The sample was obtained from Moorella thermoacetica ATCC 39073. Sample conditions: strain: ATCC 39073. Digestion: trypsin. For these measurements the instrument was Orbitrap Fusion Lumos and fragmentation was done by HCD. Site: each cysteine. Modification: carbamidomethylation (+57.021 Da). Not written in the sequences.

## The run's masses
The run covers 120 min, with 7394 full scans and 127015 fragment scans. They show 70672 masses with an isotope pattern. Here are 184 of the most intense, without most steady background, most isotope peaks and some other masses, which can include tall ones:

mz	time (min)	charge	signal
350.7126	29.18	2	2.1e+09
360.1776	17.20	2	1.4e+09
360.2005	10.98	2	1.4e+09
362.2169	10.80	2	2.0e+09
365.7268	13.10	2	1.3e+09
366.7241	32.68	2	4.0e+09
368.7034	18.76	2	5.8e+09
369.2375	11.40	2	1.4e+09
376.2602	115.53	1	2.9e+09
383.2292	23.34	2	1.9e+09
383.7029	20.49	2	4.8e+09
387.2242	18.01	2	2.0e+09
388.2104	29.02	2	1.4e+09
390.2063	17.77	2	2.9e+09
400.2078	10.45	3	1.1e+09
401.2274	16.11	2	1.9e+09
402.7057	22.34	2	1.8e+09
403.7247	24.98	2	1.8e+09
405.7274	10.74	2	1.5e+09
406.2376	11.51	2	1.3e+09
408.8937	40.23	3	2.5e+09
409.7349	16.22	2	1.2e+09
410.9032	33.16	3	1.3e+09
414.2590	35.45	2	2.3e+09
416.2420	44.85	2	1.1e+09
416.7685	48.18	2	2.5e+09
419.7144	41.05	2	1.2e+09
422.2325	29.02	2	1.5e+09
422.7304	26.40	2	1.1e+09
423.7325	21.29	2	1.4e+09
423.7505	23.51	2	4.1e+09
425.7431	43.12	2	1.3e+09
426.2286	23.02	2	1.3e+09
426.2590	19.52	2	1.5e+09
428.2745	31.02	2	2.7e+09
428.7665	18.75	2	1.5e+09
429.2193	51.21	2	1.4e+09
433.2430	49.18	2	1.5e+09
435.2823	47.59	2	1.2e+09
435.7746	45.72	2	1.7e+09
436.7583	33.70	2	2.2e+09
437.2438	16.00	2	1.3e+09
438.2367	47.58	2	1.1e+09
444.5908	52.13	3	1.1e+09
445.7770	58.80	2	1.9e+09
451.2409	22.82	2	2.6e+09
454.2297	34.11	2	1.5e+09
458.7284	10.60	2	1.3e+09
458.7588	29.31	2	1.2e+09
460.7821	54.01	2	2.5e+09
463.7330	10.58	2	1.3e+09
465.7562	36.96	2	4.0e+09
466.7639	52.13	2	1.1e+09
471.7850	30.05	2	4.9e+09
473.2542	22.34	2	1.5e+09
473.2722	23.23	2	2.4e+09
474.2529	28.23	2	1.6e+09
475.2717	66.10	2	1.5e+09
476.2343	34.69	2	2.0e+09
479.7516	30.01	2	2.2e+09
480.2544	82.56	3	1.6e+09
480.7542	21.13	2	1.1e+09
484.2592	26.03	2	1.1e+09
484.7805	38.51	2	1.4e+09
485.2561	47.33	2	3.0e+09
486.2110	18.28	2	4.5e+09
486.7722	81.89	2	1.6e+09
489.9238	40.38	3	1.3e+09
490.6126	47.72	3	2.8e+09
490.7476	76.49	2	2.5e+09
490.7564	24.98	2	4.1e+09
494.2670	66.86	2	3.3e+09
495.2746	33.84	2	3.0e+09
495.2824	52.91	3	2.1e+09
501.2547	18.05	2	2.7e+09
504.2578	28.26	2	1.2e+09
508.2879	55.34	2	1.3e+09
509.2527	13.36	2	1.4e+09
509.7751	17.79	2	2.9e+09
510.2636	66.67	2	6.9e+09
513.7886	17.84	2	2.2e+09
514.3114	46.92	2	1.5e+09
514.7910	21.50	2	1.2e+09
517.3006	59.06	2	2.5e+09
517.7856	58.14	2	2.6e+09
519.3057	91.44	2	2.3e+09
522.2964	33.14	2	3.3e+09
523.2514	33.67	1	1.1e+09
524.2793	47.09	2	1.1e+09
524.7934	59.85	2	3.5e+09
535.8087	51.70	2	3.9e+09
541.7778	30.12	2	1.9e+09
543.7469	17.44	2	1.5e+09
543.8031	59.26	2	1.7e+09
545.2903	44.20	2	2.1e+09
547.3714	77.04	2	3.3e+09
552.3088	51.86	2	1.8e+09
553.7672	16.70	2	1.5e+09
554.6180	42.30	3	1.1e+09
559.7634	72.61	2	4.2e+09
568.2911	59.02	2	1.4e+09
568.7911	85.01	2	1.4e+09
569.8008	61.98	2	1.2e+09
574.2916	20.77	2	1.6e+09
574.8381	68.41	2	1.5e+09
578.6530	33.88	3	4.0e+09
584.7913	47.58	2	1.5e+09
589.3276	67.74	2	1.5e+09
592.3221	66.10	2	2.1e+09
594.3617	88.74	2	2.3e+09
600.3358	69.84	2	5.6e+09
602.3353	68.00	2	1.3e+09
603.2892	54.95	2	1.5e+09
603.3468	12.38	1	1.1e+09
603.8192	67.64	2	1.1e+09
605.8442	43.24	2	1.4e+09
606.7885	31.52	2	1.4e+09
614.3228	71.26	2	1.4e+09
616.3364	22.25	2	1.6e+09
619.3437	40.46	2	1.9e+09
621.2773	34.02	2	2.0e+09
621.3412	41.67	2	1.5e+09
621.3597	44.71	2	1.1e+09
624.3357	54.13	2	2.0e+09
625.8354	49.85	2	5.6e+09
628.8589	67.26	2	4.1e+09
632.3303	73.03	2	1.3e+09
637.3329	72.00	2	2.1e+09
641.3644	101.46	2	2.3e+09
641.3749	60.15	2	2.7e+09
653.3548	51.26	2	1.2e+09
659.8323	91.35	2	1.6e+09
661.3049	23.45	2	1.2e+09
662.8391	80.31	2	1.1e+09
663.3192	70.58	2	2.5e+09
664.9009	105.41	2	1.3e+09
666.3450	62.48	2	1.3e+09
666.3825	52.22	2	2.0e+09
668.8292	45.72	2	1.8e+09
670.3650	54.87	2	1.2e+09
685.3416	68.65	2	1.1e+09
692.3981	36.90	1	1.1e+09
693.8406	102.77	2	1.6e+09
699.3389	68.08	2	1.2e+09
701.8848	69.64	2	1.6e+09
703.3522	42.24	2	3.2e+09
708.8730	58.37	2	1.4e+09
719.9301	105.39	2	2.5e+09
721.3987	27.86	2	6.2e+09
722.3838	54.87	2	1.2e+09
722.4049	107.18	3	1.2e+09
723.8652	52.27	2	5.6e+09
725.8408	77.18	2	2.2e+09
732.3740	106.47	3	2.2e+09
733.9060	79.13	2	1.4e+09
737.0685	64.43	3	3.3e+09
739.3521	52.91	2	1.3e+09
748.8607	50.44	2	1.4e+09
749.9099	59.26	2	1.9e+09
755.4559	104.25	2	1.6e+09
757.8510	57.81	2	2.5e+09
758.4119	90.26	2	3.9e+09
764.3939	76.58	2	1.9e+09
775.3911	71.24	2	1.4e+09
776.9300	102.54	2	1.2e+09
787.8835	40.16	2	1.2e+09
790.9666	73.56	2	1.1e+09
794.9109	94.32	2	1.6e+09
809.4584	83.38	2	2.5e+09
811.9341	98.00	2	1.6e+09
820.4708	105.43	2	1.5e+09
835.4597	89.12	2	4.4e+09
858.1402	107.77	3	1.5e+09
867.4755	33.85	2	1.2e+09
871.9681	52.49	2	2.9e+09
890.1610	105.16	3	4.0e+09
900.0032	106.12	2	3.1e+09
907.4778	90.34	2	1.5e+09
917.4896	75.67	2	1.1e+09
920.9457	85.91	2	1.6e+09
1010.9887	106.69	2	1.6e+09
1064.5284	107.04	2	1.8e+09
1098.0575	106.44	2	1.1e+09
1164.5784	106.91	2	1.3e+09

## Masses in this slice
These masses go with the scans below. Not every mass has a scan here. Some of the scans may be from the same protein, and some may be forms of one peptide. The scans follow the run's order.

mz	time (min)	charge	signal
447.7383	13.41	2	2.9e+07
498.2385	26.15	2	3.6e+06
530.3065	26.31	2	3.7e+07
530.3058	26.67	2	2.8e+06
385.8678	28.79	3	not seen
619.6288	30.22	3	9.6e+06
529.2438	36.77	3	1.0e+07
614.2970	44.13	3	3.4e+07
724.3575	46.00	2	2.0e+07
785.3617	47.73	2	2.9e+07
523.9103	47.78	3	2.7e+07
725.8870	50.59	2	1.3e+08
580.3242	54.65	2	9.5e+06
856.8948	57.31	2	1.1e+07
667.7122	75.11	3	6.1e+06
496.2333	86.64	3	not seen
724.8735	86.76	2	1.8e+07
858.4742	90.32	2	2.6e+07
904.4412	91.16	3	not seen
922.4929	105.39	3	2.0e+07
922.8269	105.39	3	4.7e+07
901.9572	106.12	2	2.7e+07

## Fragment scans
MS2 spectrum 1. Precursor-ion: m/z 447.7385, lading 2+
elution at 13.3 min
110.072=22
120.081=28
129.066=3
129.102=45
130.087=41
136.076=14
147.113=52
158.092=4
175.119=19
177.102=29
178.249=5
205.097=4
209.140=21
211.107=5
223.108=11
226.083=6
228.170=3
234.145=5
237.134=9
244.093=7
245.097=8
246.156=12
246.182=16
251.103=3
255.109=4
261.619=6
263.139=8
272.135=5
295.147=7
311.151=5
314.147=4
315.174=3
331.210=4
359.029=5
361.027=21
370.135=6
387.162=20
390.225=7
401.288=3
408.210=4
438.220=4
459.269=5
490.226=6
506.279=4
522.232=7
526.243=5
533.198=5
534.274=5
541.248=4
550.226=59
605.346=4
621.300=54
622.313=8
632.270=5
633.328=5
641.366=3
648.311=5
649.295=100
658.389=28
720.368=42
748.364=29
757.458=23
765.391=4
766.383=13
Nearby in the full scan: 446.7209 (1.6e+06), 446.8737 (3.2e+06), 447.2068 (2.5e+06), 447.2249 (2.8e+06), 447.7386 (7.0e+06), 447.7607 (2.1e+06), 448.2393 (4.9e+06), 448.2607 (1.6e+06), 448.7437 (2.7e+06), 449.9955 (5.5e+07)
Peak identities: 147.113 y1 +K; 246.182 y2 +V; 390.225 y6^2+; 272.135 b2 +DR; 387.162 b3 +D; 550.226 b4 +Y; 649.295 b5 +V; 748.364 b6 +V; 129.102 y1-18; 130.087 y1-17; 228.170 y2-18; 255.109 b2-17; 370.135 b3-17; 533.198 b4-17; 632.270 b5-17; 522.232 a4; 621.300 a5; 720.368 a6; 136.076 imm. Y
Shortlist:
* DRDYVVK (0.99)

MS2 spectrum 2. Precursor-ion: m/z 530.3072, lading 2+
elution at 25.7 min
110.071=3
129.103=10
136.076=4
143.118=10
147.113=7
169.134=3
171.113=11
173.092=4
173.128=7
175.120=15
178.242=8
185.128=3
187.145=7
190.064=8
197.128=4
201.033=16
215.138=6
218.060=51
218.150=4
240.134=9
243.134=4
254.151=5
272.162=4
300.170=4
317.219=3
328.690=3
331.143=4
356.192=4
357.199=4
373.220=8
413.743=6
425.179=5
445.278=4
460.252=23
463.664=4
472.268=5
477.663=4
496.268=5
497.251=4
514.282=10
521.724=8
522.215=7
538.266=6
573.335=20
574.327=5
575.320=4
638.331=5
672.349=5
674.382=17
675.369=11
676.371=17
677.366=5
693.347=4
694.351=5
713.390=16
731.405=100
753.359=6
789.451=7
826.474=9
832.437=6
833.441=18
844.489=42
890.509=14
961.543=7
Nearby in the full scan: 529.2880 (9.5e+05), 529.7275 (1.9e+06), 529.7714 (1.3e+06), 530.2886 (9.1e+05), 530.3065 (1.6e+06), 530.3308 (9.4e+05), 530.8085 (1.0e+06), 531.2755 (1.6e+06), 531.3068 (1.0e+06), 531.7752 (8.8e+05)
Peak identities: 147.113 y1 +K; 218.150 y2 +A; 317.219 y3 +V; 445.278 y5 +AG; 574.327 y6 +E; 675.369 y7 +T; 171.113 b2 +VA; 272.162 b3 +T; 129.103 y1-18; 254.151 b3-18; 143.118 a2
Shortlist:
* VATLTEAGVAK (0.90)
Probable second peptide in the scan: GCIGTISPTR [z=2] - 175.120 y1; 218.060 b2; 331.143 b3; 373.220 y3; 460.252 y4; 573.335 y5; 674.382 y6; 731.405 y7; 844.489 y8

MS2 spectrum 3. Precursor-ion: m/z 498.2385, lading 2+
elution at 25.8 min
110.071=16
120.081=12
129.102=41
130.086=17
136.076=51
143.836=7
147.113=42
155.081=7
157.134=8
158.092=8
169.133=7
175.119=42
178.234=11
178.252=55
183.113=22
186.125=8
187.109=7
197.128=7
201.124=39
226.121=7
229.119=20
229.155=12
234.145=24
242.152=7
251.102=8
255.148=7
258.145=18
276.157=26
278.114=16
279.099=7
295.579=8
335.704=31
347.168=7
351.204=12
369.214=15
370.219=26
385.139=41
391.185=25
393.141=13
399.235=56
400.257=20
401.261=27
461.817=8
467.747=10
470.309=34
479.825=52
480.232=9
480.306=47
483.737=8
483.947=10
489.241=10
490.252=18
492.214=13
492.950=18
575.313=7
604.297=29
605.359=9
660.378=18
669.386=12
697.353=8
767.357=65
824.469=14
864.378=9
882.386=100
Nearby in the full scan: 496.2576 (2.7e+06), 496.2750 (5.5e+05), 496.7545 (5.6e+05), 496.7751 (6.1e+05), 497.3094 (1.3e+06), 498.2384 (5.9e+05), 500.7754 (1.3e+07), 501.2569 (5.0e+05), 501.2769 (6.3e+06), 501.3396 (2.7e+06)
Peak identities: 147.113 y1 +K; 276.157 y2 +E; 391.185 y3 +D; 490.252 y4 +V; 604.297 y5 +N; 767.357 y6 +Y; 882.386 y7 +D; 229.119 b2 +ID; 129.102 y1-18; 130.086 y1-17; 258.145 y2-18; 864.378 y7-18; 201.124 a2; 489.241 precursor-18^2+; 393.141 internal DYN; 136.076 imm. Y
Shortlist:
* IDYNVDEK (0.99)

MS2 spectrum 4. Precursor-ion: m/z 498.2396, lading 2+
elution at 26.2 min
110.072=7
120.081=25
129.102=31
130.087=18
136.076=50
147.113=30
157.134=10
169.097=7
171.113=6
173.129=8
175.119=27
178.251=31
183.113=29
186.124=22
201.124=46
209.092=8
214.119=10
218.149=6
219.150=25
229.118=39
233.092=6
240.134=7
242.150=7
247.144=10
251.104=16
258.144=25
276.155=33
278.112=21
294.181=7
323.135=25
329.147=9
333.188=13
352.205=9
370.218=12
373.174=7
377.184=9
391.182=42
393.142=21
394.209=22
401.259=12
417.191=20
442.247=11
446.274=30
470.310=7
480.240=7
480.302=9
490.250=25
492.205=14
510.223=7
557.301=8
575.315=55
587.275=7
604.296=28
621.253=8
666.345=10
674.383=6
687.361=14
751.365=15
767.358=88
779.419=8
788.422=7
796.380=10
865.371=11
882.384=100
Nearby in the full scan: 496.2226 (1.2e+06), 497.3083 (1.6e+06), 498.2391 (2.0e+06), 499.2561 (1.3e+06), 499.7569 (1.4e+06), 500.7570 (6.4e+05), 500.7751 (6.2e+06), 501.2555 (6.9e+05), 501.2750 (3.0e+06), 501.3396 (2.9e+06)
The same precursor as scan 3 and at about the same time. The peaks in common include that scan's b2, y1, y2, y3, y4, y5, y6 and y7.
Peak identities: 147.113 y1 +K; 276.155 y2 +E; 391.182 y3 +D; 490.250 y4 +V; 604.296 y5 +N; 767.358 y6 +Y; 882.384 y7 +D; 229.118 b2 +ID; 129.102 y1-18; 130.087 y1-17; 258.144 y2-18; 373.174 y3-18; 201.124 a2; 186.124 internal NV-28; 214.119 internal NV; 278.112 internal YN; 329.147 internal NVD; 377.184 internal YNV; 393.142 internal DYN; 492.205 internal DYNV; 136.076 imm. Y
Shortlist:
* IDYNVDEK (0.99)

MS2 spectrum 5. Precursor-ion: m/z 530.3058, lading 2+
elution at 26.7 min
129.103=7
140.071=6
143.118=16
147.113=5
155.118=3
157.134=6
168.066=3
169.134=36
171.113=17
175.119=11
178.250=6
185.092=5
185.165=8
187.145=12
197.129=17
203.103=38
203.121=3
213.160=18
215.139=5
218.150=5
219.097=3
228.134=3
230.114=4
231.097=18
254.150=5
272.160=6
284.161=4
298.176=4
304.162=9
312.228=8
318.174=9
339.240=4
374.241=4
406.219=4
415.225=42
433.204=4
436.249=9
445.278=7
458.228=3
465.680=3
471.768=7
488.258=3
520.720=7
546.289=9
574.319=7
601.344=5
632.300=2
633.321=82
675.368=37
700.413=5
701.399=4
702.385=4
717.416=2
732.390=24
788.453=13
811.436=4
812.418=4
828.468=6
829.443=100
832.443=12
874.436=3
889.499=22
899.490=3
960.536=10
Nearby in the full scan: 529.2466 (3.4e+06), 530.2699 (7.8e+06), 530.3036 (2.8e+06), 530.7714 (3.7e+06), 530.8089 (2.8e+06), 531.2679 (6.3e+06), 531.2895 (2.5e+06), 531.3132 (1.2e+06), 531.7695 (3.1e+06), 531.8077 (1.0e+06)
The same precursor as scan 2. Recurring here: scan 2's b2, b3, y1, y2, y5, y6 and y7.
Peak identities: 147.113 y1 +K; 218.150 y2 +A; 374.241 y4 +GV; 445.278 y5 +A; 574.319 y6 +E; 675.368 y7 +T; 788.453 y8 +L; 889.499 y9 +T; 960.536 y10 +A; 171.113 b2 +VA; 272.160 b3 +T; 129.103 y1-18; 436.249 y9-18^2+; 471.768 y10-18^2+; 254.150 b3-18; 143.118 a2; 228.134 internal AGV
Shortlist:
* VATLTEAGVAK (0.99)
Probable second peptide in the scan: TEPVSLEER [z=2] - 175.119 y1; 231.097 b2; 304.162 y2; 433.204 y3; 546.289 y4; 633.321 y5; 732.390 y6; 829.443 y7

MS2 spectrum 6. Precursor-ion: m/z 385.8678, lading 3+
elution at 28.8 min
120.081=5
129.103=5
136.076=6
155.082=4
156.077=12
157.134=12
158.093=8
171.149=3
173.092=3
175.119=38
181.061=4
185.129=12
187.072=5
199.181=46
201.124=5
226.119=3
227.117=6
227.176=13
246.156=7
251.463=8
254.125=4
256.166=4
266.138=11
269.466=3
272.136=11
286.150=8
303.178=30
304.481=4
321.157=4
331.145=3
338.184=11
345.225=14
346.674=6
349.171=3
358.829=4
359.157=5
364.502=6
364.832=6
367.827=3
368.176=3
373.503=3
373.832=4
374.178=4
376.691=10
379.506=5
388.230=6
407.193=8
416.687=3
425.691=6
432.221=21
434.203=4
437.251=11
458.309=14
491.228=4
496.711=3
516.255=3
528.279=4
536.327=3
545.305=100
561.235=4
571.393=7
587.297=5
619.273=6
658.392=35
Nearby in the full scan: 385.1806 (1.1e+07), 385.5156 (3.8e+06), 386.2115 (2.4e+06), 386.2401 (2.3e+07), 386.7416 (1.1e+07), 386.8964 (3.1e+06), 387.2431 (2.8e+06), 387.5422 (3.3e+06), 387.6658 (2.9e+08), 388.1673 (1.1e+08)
Peak identities: 175.119 y1 +R; 338.184 y2 +Y; 437.251 y3 +V; 407.193 b3 +KDY; 619.273 b5 +PD; 158.093 y1-17; 321.157 y2-17; 226.119 b2-18; 136.076 imm. Y
Shortlist:
* KDYPDVVYR with an M+1 precursor (0.99)

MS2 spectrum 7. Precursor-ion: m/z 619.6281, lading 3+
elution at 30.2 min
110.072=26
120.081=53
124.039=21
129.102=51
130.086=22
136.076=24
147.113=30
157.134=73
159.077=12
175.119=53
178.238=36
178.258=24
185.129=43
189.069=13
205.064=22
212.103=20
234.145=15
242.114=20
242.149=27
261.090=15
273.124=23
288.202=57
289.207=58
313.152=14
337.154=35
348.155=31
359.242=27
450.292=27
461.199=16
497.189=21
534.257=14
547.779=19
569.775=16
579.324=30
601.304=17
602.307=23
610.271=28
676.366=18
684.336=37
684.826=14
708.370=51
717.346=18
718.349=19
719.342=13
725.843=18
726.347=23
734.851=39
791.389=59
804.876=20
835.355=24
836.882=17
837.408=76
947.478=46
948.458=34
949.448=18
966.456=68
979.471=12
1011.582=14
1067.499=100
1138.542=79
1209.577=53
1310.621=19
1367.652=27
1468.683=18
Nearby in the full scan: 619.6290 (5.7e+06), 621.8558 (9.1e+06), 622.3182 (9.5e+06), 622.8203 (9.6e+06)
Peak identities: 147.113 y1 +K; 579.324 y4 +EFR; 708.370 y5 +E; 837.408 y6 +E; 966.456 y7 +E; 1067.499 y8 +T; 534.257 y8^2+; 1138.542 y9 +A; 569.775 y9^2+; 1209.577 y10 +A; 1310.621 y11 +T; 1367.652 y12 +G; 684.336 y12^2+; 1468.683 y13 +T; 734.851 y13^2+; 836.882 y15^2+ +GM[Oxidation]; 185.129 b2 +LA; 242.149 b3 +G; 719.342 b8; 129.102 y1-18; 130.086 y1-17; 725.843 y13-18^2+; 726.347 y13-17^2+; 804.876 y15-64^2+; 157.134 a2; 159.077 internal TG; 205.064 internal GM[Oxidation]; 120.081 imm. F
Shortlist:
* LAGM[Oxidation]TGTAATEEEEFRK (0.99)

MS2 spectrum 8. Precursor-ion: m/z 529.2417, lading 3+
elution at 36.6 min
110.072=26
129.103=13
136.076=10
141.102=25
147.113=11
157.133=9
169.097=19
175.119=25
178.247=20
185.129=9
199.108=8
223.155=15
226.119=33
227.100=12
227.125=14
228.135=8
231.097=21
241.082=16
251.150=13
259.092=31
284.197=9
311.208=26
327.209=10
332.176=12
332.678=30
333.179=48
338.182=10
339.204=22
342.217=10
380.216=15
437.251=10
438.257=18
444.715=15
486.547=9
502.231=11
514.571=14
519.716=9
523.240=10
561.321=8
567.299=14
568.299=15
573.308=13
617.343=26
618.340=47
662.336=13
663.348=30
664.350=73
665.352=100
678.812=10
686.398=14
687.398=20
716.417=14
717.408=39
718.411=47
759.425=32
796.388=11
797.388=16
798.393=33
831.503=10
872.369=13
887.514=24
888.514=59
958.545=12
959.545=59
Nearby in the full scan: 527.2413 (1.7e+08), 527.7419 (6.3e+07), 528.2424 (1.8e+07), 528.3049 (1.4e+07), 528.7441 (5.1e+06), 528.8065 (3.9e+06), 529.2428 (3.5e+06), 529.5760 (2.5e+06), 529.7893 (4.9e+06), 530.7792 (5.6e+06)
Peak identities: 175.119 y1 +R; 662.336 y5; 444.715 y7^2+ +PE; 678.812 y11^2+; 523.240 precursor-18^3+; 110.072 imm. H
Shortlist:
* DNM[Oxidation]ALHPEEMVQR (0.90)

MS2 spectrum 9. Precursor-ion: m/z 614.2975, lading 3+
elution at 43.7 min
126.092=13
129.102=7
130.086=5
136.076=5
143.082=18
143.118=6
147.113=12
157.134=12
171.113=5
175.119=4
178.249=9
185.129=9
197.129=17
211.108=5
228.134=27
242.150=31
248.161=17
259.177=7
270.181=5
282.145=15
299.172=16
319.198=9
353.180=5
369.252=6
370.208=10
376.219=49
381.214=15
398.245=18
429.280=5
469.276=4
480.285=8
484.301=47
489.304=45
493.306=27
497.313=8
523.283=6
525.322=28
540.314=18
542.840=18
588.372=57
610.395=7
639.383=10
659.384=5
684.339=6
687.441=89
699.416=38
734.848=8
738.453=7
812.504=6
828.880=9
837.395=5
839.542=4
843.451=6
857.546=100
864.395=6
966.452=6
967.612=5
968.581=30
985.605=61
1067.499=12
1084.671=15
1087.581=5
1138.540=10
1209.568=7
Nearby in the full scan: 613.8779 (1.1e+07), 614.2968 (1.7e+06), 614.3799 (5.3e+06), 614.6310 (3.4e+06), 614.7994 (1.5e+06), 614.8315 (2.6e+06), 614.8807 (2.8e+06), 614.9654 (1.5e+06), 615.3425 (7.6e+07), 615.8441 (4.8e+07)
Compared with scan 7, the neutral mass is about 15.99 Da lighter. Recurring here: that scan's b2, b3, y1, y7, y8, y9, y10 and y13^2+. Moved by the same mass, divided by the ion's charge: that scan's y15^2+ to 828.880.
Peak identities: 147.113 y1 +K; 966.452 y7; 1067.499 y8 +T; 1138.540 y9 +A; 1209.568 y10 +A; 734.848 y13^2+ +TGT; 828.880 y15^2+ +GM; 864.395 y16^2+ +A; 185.129 b2 +LA; 242.150 b3 +G; 129.102 y1-18; 130.086 y1-17; 157.134 a2
Shortlist:
* LAGMTGTAATEEEEFRK (0.90)

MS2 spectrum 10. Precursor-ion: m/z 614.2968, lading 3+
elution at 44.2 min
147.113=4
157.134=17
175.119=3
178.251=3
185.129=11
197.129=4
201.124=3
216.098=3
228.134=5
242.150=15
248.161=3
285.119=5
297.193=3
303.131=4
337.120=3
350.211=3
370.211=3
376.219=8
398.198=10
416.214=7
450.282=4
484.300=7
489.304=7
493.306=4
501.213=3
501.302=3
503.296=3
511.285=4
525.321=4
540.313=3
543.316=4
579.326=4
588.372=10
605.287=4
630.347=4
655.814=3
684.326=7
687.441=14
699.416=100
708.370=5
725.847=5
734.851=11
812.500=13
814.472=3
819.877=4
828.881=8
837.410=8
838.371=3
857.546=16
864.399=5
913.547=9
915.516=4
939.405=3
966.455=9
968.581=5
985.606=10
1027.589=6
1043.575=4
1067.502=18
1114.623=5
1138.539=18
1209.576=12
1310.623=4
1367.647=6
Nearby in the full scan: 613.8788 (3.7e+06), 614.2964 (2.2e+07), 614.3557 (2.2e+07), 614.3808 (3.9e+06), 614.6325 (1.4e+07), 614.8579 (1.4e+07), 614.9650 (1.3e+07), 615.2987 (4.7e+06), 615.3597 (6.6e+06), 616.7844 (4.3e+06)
The same precursor as scan 9 and at about the same time. Shared peaks include that scan's y1, y7, y8, y9, y10, y13^2+, y15^2+ and y16^2+.
Peak identities: 147.113 y1 +K; 450.282 y3 +FR; 579.326 y4 +E; 708.370 y5 +E; 837.410 y6 +E; 966.455 y7 +E; 1067.502 y8 +T; 1138.539 y9 +A; 1209.576 y10 +A; 605.287 y10^2+; 1310.623 y11 +T; 655.814 y11^2+; 1367.647 y12 +G; 684.326 y12^2+; 734.851 y13^2+ +T; 828.881 y15^2+ +GM; 864.399 y16^2+ +A; 185.129 b2 +LA; 242.150 b3 +G; 725.847 y13-18^2+; 819.877 y15-18^2+; 157.134 a2
Shortlist:
* LAGMTGTAATEEEEFRK (0.99)

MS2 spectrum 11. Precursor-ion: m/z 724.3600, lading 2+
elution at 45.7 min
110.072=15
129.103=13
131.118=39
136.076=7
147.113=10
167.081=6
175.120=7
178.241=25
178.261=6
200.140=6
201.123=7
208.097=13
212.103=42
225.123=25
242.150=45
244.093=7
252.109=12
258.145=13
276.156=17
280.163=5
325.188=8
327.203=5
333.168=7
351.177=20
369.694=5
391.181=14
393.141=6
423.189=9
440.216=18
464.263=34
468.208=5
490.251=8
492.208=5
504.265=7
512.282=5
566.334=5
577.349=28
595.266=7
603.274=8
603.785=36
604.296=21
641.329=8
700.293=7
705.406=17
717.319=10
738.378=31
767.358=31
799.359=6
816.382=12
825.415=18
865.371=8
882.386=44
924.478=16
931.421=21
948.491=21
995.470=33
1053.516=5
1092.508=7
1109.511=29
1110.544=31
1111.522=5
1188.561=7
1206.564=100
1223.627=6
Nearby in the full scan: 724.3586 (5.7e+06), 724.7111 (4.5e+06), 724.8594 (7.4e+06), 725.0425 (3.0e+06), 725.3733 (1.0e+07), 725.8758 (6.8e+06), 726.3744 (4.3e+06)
Compared with scan 4, this peptide measures about 452.24 Da heavier. Shared peaks include that scan's y1, y2, y3, y4, y5, y6 and y7.
Peak identities: 147.113 y1 +K; 276.156 y2 +E; 391.181 y3 +D; 490.251 y4 +V; 604.296 y5 +N; 767.358 y6 +Y; 882.386 y7 +D; 995.470 y8 +I; 1109.511 y9 +N; 1206.564 y10 +P; 603.785 y10^2+; 242.150 b2 +LQ; 566.334 b5 +PNI; 129.103 y1-18; 258.145 y2-18; 1188.561 y10-18; 595.266 y10-17^2+; 225.123 b2-17; 212.103 internal PN; 325.188 internal PNI; 393.141 internal DYN; 440.216 internal PNID; 492.208 internal DYNV; 603.274 internal PNIDY; 717.319 internal PNIDYN; 136.076 imm. Y
Shortlist:
* LQPNIDYNVDEK (0.99)
Probable second peptide in the scan: HNVILQQDLGEVSPHEEVK [z=3] - 252.109 b2; 351.177 b3; 464.263 b4; 504.265 y4; 577.349 b5; 641.329 y5; 705.406 b6; 738.378 y6; 825.415 y7; 924.478 y8; 948.491 b8; 1053.516 y9; 1110.544 y10; 1223.627 y11

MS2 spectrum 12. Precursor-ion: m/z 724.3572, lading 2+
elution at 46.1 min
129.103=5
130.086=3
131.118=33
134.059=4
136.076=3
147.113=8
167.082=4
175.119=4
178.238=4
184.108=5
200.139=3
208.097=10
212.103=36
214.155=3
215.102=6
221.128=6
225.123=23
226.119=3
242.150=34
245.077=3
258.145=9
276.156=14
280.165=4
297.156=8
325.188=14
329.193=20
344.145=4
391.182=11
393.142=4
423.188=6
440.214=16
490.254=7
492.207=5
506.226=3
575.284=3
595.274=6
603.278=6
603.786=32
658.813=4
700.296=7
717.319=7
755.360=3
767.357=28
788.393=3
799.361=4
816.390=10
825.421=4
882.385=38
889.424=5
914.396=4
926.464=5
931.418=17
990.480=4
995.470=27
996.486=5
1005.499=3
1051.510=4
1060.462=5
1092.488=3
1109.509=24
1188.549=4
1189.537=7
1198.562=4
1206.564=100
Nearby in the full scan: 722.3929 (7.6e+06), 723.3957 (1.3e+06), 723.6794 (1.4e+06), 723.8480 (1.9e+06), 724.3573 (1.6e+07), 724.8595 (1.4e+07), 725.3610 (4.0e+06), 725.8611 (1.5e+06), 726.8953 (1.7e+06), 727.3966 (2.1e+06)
Same precursor as scan 11 and at about the same time. Recurring here: that scan's y3, y4, y6, y7, y8, y9, y10 and y10^2+.
Peak identities: 147.113 y1 +K; 276.156 y2 +E; 391.182 y3 +D; 490.254 y4 +V; 767.357 y6 +YN; 882.385 y7 +D; 995.470 y8 +I; 1109.509 y9 +N; 1206.564 y10 +P; 603.786 y10^2+; 242.150 b2 +LQ; 129.103 y1-18; 130.086 y1-17; 258.145 y2-18; 1092.488 y9-17; 1188.549 y10-18; 1189.537 y10-17; 595.274 y10-17^2+; 658.813 y11-18^2+; 225.123 b2-17; 214.155 a2; 184.108 internal PN-28; 212.103 internal PN; 215.102 internal VD; 226.119 internal QP; 245.077 internal DE; 325.188 internal PNI; 344.145 internal VDE; 393.142 internal DYN; 440.214 internal PNID; 492.207 internal DYNV; 506.226 internal NIDY; 603.278 internal PNIDY; 717.319 internal PNIDYN; 136.076 imm. Y
Shortlist:
* LQPNIDYNVDEK (0.99)

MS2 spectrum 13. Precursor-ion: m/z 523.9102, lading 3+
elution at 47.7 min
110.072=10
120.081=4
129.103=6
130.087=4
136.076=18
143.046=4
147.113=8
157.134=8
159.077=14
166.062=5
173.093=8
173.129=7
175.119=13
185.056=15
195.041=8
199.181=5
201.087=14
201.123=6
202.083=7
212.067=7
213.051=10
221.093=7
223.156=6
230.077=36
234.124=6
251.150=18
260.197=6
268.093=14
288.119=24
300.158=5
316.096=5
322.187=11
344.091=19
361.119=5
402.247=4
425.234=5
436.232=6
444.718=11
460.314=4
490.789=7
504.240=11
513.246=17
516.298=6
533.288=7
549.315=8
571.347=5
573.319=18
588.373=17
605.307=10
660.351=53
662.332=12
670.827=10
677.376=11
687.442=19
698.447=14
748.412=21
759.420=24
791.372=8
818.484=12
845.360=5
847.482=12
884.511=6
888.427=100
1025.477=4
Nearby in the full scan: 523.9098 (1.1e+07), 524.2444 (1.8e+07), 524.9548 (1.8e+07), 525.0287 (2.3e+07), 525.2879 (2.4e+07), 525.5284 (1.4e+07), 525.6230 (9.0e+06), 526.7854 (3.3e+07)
Relative to scan 8, the neutral mass is about 15.99 Da lighter. Recurring here: that scan's y1, y5 and y7^2+. Moved by the same mass, divided by the ion's charge: that scan's y11^2+ to 670.827.
Peak identities: 175.119 y1 +R; 402.247 y3 +VQ; 533.288 y4 +M; 662.332 y5 +E; 791.372 y6 +E; 888.427 y7 +P; 444.718 y7^2+; 1025.477 y8 +H; 513.246 y8^2+; 605.307 y10^2+ +AL; 670.827 y11^2+ +M; 230.077 b2 +DN; 361.119 b3 +M; 504.240 y8-18^2+; 212.067 b2-18; 213.051 b2-17; 344.091 b3-17; 202.083 a2; 322.187 internal ALH; 110.072 imm. H
Shortlist:
* DNMALHPEEMVQR (0.99)
Probable second peptide in the scan: DNMVQTVIK [z=2] - 147.113 y1; 260.197 y2; 460.314 y4; 588.373 y5; 687.442 y6; 818.484 y7

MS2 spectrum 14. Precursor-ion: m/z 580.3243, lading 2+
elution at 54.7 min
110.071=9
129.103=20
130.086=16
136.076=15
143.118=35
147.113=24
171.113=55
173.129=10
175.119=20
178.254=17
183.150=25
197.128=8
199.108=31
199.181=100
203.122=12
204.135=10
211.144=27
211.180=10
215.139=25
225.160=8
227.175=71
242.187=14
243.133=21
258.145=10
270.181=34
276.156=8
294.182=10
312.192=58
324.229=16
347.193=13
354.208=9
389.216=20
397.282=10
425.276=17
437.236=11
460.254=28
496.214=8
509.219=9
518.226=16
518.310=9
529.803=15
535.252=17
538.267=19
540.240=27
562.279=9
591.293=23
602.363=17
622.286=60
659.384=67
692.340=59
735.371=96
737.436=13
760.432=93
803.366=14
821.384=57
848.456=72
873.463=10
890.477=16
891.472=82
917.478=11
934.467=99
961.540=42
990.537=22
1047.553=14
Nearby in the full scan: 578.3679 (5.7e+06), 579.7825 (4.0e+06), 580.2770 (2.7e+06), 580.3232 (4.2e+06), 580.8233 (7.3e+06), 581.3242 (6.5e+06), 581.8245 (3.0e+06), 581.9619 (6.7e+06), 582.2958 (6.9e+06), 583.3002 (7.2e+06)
Peak identities: 147.113 y1 +K; 276.156 y2 +E; 347.193 y3 +A; 535.252 y5 +GM; 622.286 y6 +S; 735.371 y7 +I; 848.456 y8 +I; 961.540 y9 +L; 529.803 y10^2+ +P; 199.108 b2 +TP; 312.192 b3 +L; 425.276 b4 +I; 129.103 y1-18; 130.086 y1-17; 258.145 y2-18; 518.226 y5-17; 294.182 b3-18; 171.113 a2; 397.282 a4; 324.229 internal PLI
Shortlist:
* TPLIISGMAEK (0.99)

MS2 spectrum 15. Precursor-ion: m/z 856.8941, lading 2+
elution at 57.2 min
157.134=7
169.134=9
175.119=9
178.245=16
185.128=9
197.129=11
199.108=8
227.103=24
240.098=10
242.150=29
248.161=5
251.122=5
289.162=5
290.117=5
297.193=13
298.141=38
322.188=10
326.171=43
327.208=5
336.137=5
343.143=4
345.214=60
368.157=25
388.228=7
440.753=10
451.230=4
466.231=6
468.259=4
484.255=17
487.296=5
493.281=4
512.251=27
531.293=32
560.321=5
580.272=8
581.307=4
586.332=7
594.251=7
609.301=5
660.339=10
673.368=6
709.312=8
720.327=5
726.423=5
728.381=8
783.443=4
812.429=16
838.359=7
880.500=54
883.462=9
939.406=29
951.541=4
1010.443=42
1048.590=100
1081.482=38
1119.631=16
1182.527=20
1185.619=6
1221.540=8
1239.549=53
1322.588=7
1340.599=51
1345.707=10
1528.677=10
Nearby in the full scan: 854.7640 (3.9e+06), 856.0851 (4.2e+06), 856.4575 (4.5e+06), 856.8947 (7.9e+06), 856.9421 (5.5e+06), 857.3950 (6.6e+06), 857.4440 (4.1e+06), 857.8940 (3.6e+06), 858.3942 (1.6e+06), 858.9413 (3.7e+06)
Compared with scan 10, the neutral mass is about 128.09 Da lighter. The peaks in common include scan 10's b2 and b3. Shifted by that mass: that scan's y3 to 322.188 (y2 here), y4 to 451.230 (y3 here), y5 to 580.272 (y4 here), y6 to 709.312 (y5 here), y7 to 838.359 (y6 here).
Peak identities: 175.119 y1 +R; 322.188 y2 +F; 451.230 y3 +E; 580.272 y4 +E; 709.312 y5 +E; 838.359 y6 +E; 939.406 y7 +T; 1010.443 y8 +A; 1081.482 y9 +A; 1182.527 y10 +T; 1239.549 y11 +G; 1340.599 y12 +T; 185.128 b2 +LA; 242.150 b3 +G; 1221.540 y11-18; 1322.588 y12-18; 157.134 a2; 290.117 internal GMT
Shortlist:
* LAGMTGTAATEEEEFR (0.99)

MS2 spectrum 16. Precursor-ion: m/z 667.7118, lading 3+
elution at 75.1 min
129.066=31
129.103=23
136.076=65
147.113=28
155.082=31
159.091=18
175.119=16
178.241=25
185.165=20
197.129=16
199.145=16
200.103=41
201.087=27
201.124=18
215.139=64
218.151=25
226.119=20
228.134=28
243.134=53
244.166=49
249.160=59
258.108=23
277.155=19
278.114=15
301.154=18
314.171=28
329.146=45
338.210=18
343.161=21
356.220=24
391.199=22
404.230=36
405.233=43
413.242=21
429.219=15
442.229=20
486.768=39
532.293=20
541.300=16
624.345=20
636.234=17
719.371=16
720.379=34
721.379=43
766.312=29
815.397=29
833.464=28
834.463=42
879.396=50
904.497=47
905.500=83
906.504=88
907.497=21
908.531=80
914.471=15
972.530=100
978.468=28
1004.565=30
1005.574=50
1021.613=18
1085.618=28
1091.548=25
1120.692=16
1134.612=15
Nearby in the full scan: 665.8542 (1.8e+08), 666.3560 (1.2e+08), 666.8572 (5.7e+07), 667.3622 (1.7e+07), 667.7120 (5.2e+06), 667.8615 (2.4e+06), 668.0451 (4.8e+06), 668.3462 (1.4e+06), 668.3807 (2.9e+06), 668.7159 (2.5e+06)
Peak identities: 175.119 y1 +R; 532.293 y4 +PM[Oxidation]I; 972.530 y8; 486.768 y8^2+; 1085.618 y9 +I; 277.155 b2 +IY; 391.199 b3 +N; 908.531 y8-64; 1021.613 y9-64; 1120.692 y10-64; 905.500 b16-17^2+; 249.160 a2; 314.171 internal DVV; 343.161 internal NLD; 413.242 internal DVVV; 442.229 internal NLDV; 136.076 imm. Y
Shortlist:
* IYNLDVVVIPTNKPM[Oxidation]IR (0.90)

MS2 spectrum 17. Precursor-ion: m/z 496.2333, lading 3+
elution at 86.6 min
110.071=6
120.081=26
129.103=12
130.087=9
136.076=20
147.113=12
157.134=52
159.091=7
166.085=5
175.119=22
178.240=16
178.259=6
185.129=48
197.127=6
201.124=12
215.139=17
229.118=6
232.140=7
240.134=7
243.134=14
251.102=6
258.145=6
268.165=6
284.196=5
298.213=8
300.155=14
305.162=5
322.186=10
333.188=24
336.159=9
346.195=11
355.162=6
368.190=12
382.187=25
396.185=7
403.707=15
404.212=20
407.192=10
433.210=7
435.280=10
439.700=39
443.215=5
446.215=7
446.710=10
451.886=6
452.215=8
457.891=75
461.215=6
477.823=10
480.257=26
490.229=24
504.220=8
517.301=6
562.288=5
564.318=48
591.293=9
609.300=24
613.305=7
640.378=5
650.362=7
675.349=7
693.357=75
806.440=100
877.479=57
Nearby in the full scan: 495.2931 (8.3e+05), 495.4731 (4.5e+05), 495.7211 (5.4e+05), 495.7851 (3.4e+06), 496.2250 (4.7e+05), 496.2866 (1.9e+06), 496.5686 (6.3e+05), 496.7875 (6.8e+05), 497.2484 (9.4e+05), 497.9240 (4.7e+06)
Peak identities: 175.119 y1 +R; 232.140 y2 +G; 333.188 y3 +T; 480.257 y4 +F; 609.300 y5 +E; 457.891 y12^3+; 591.293 y5-18; 490.229 precursor-18^3+; 120.081 imm. F
Shortlist:
* DGQVIIVDEFTGR and a calcium ion in place of two protons (+37.947 Da), position not fixed by the fragments (0.40)

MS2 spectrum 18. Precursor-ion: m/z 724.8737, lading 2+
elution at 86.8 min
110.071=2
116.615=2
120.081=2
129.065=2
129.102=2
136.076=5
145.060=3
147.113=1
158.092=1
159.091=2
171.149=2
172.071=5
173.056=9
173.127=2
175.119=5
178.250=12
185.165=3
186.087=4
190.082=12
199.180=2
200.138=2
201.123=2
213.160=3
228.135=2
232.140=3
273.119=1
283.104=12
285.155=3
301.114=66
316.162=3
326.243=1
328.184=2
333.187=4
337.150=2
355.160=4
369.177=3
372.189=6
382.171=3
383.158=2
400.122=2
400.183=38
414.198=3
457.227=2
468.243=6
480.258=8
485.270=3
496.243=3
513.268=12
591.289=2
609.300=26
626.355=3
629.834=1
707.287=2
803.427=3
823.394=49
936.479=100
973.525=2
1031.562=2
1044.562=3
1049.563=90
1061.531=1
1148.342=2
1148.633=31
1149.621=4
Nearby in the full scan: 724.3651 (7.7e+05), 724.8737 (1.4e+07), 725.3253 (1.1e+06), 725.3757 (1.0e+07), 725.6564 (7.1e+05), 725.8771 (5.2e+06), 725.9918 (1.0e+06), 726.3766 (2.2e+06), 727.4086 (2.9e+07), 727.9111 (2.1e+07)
Peak identities: 175.119 y1 +R; 232.140 y2 +G; 333.187 y3 +T; 480.258 y4 +F; 609.300 y5 +E; 823.394 y7 +VD; 936.479 y8 +I; 1049.563 y9 +I; 1148.633 y10 +V; 173.056 b2 +DG; 301.114 b3 +Q; 400.183 b4 +V; 513.268 b5 +I; 626.355 b6 +I; 158.092 y1-17; 316.162 y3-17; 591.289 y5-18; 283.104 b3-18; 382.171 b4-18; 383.158 b4-17; 496.243 b5-17; 145.060 a2; 273.119 a3; 372.189 a4; 485.270 a5; 185.165 internal VI-28; 186.087 internal GQ; 200.138 internal QV-28; 213.160 internal VI; 228.135 internal QV; 285.155 internal GQV; 326.243 internal VII; 457.227 internal IVDE; 120.081 imm. F
Shortlist:
* DGQVIIVDEFTGR (0.99)

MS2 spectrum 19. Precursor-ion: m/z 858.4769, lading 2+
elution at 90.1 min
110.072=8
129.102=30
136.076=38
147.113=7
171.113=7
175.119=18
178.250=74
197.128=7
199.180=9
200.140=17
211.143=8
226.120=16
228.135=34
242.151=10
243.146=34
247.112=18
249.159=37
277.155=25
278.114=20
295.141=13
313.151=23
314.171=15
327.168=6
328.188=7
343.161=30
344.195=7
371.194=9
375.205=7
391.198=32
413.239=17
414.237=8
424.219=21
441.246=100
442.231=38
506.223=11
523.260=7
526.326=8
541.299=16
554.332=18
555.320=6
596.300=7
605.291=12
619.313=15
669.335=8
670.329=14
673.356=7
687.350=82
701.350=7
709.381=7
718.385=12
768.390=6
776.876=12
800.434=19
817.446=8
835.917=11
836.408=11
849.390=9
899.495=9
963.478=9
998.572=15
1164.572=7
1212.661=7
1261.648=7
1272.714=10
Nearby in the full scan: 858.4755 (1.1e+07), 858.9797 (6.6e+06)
Relative to scan 16, the neutral mass is about 285.17 Da lighter. Recurring here: scan 16's b2 and b3. Moved by the same mass: scan 16's y4 to 247.112 (y2 here), y8 to 687.350 (y6 here), y9 to 800.434 (y7 here).
Peak identities: 247.112 y2 +PM; 375.205 y3 +K; 687.350 y6 +PTN; 800.434 y7 +I; 899.495 y8 +V; 998.572 y9 +V; 1212.661 y11 +DV; 277.155 b2 +IY; 391.198 b3 +N; 619.313 b5 +LD; 718.385 b6 +V; 817.446 b7 +V; 669.335 y6-18; 670.329 y6-17; 441.246 y8-18^2+; 701.350 b6-17; 249.159 a2; 200.140 internal NL-28; 211.143 internal IP; 228.135 internal NL; 243.146 internal NK; 278.114 internal YN; 295.141 internal PTN-18; 313.151 internal PTN; 314.171 internal DVV; 328.188 internal LDV; 343.161 internal NLD; 344.195 internal TNK; 413.239 internal DVVV; 442.231 internal NLDV; 506.223 internal YNLD; 136.076 imm. Y
Shortlist:
* IYNLDVVVIPTNKPM (0.99)

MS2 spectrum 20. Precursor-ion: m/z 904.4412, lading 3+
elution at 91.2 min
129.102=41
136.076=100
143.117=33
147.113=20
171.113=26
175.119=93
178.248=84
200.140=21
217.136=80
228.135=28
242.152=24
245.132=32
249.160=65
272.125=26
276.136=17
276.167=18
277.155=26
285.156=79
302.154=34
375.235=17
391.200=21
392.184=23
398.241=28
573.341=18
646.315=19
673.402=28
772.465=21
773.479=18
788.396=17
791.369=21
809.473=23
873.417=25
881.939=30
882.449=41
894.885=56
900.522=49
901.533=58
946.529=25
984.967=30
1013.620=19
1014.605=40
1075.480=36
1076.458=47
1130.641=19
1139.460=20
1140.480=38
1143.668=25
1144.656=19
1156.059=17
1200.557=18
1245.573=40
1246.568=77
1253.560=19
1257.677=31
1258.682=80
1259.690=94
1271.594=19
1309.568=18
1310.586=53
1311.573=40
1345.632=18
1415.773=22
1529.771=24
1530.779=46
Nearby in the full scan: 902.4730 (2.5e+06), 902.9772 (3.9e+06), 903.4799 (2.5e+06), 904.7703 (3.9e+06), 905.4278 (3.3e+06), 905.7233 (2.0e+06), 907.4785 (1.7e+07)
Peak identities: 147.113 y1 +K; 573.341 y5; 809.473 y7 +HV; 946.529 y8 +H; 1130.641 y10 +LA; 1259.690 y11 +E; 788.396 y14^2+ +ANM; 984.967 y17^2+ +YDD; 1156.059 y20^2+ +DNL; 245.132 b2 +ML; 302.154 b3 +G; 129.102 y1-18; 217.136 a2; 272.125 internal GVD; 391.200 internal NLY; 136.076 imm. Y
Shortlist:
* MLGVDNLYDDANMELAHHVNQALK (0.90)
Probable second peptide in the scan: YLDGVDEIQVNLAVTR [z=2] - 175.119 y1; 276.167 y2; 277.155 b2; 375.235 y3; 392.184 b3; 673.402 y6; 772.465 y7; 900.522 y8; 1257.677 y11

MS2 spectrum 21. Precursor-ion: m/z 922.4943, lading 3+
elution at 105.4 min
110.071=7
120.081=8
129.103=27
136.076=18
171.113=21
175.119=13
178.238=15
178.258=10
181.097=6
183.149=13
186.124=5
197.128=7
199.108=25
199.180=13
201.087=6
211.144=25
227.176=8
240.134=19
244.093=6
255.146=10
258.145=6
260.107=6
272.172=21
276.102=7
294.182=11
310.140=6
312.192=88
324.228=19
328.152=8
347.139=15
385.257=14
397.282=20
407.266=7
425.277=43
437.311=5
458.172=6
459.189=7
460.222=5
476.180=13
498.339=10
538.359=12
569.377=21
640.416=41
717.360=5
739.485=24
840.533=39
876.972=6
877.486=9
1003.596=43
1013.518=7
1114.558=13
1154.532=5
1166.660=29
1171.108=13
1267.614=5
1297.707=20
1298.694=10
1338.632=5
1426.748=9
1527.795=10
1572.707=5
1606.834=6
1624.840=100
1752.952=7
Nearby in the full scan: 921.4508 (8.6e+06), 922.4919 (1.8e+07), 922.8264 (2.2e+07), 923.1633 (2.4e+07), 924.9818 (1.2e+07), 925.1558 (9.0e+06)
Relative to scan 14, this peptide measures about 1605.83 Da heavier. Shared peaks include that scan's b2, b3 and b4. Shifted by that mass: that scan's y1 to 1752.952 (y15 here).
Peak identities: 175.119 y1 +R; 272.172 y2 +P; 385.257 y3 +I; 498.339 y4 +I; 569.377 y5 +A; 640.416 y6 +A; 739.485 y7 +V; 840.533 y8 +T; 1003.596 y9 +Y; 1166.660 y10 +Y; 1297.707 y11 +M; 1426.748 y12 +E; 1527.795 y13 +T; 1624.840 y14 +P; 1752.952 y15 +K; 876.972 y15^2+; 1114.558 y20^2+; 1171.108 y21^2+ +I; 199.108 b2 +TP; 312.192 b3 +L; 425.277 b4 +I; 538.359 b5 +I; 255.146 y2-17; 1606.834 y14-18; 181.097 b2-18; 294.182 b3-18; 407.266 b4-18; 171.113 a2; 397.282 a4; 183.149 internal PL-28; 199.180 internal LI-28; 201.087 internal AE; 211.144 internal PL; 227.176 internal LI; 240.134 internal EK-18; 258.145 internal EK; 260.107 internal GMA; 276.102 internal SGM; 310.140 internal PTE-18; 324.228 internal PLI; 328.152 internal PTE; 347.139 internal SGMA; 437.311 internal PLII; 458.172 internal MYY; 459.189 internal PTEM; 460.222 internal MAEK; 136.076 imm. Y
Shortlist:
* TPLIISGMAEKPTEMYYTVAAIIPR (0.99)

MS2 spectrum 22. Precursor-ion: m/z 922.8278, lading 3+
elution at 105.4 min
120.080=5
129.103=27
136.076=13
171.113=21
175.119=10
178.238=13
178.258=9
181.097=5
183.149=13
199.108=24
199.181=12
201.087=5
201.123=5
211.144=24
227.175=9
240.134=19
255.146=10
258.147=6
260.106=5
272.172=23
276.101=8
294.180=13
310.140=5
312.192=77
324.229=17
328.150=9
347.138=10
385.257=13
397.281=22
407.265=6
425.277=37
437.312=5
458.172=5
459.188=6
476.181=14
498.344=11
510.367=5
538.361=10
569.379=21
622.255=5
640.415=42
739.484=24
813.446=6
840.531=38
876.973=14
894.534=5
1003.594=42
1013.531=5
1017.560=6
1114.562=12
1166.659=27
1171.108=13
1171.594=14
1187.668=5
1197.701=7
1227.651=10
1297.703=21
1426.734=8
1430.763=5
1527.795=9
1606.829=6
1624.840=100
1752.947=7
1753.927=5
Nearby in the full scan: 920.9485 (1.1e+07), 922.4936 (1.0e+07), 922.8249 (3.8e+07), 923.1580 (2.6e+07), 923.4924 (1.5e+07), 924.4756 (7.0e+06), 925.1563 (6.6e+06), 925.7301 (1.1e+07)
Peak identities: 175.119 y1 +R; 272.172 y2 +P; 385.257 y3 +I; 498.344 y4 +I; 569.379 y5 +A; 640.415 y6 +A; 739.484 y7 +V; 840.531 y8 +T; 1003.594 y9 +Y; 1166.659 y10 +Y; 1297.703 y11 +M; 1426.734 y12 +E; 1527.795 y13 +T; 1624.840 y14 +P; 1752.947 y15 +K; 876.973 y15^2+; 1114.562 y20^2+; 1171.108 y21^2+ +I; 1227.651 y22^2+ +I; 199.108 b2 +TP; 312.192 b3 +L; 425.277 b4 +I; 538.361 b5 +I; 1013.531 b10; 255.146 y2-17; 1606.829 y14-18; 181.097 b2-18; 294.180 b3-18; 407.265 b4-18; 171.113 a2; 397.281 a4; 510.367 a5; 183.149 internal PL-28; 199.181 internal LI-28; 201.087 internal AE; 201.123 internal IS; 211.144 internal PL; 227.175 internal LI; 240.134 internal EK-18; 258.147 internal EK; 260.106 internal GMA; 276.101 internal SGM; 310.140 internal PTE-18; 324.229 internal PLI; 328.150 internal PTE; 347.138 internal SGMA; 437.312 internal PLII; 458.172 internal MYY; 622.255 internal PTEMY; 136.076 imm. Y
Shortlist:
* TPLIISGMAEKPTEMYYTVAAIIPR with an M+1 precursor (0.99)

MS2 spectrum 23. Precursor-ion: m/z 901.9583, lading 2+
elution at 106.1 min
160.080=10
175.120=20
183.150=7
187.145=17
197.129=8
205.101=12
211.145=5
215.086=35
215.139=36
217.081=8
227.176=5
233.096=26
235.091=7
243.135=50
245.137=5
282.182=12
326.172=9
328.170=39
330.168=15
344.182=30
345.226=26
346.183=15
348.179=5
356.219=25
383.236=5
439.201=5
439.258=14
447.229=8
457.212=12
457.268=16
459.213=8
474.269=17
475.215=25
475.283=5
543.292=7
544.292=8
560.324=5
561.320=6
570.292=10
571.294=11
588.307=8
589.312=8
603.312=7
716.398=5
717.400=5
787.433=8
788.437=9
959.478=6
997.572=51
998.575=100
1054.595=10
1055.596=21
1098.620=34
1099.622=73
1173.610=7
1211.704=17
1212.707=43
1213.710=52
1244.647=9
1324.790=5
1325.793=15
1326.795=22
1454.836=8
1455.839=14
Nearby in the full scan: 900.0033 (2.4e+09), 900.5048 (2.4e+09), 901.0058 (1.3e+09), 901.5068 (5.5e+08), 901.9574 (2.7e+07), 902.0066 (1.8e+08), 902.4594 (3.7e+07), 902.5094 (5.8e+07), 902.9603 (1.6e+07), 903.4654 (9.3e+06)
Peak identities: 175.120 y1 +R; 959.478 y7; 1173.610 y9 +TI; 1244.647 y10 +A; 217.081 b2 +ES
Shortlist:
* ESQTLATITFQNFFR (0.90)

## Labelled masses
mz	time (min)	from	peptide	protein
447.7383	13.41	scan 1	DRDYVVK	secA
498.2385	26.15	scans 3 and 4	IDYNVDEK	secA
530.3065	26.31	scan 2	VATLTEAGVAK	secA
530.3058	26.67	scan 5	VATLTEAGVAK	secA
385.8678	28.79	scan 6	KDYPDVVYR with an M+1 precursor	secA
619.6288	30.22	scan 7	LAGM[Oxidation]TGTAATEEEEFRK	secA
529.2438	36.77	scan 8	DNM[Oxidation]ALHPEEMVQR	secA
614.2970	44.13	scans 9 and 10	LAGMTGTAATEEEEFRK	secA
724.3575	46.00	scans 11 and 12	LQPNIDYNVDEK	secA
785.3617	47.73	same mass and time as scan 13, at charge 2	DNMALHPEEMVQR	secA
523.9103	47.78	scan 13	DNMALHPEEMVQR	secA
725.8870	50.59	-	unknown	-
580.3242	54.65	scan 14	TPLIISGMAEK	secA
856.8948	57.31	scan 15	LAGMTGTAATEEEEFR	secA
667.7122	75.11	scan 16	IYNLDVVVIPTNKPM[Oxidation]IR	secA
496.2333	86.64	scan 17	DGQVIIVDEFTGR with a calcium ion in place of two protons (+37.947 Da); the site is not settled (only a guess)	secA, if the peptide is right
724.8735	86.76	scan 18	DGQVIIVDEFTGR	secA
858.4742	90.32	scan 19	IYNLDVVVIPTNKPM	secA
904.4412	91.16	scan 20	MLGVDNLYDDANMELAHHVNQALK	secA
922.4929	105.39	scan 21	TPLIISGMAEKPTEMYYTVAAIIPR	secA
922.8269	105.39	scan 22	TPLIISGMAEKPTEMYYTVAAIIPR with an M+1 precursor	secA
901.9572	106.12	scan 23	ESQTLATITFQNFFR	secA

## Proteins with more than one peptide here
- Scans 1, 2, 3, 4, 5, 6, 7, 8, 9, 10, 11, 12, 13, 14, 15, 16, 18, 19, 20, 21, 22 and 23: 15 peptides of Protein translocase subunit SecA (secA, Q2RLX5). These scans cover residues 188-200, 220-256, 259-269, 273-296, 304-323, 349-363 and 368-410 of its 896 residues. Scan 17 may belong here too.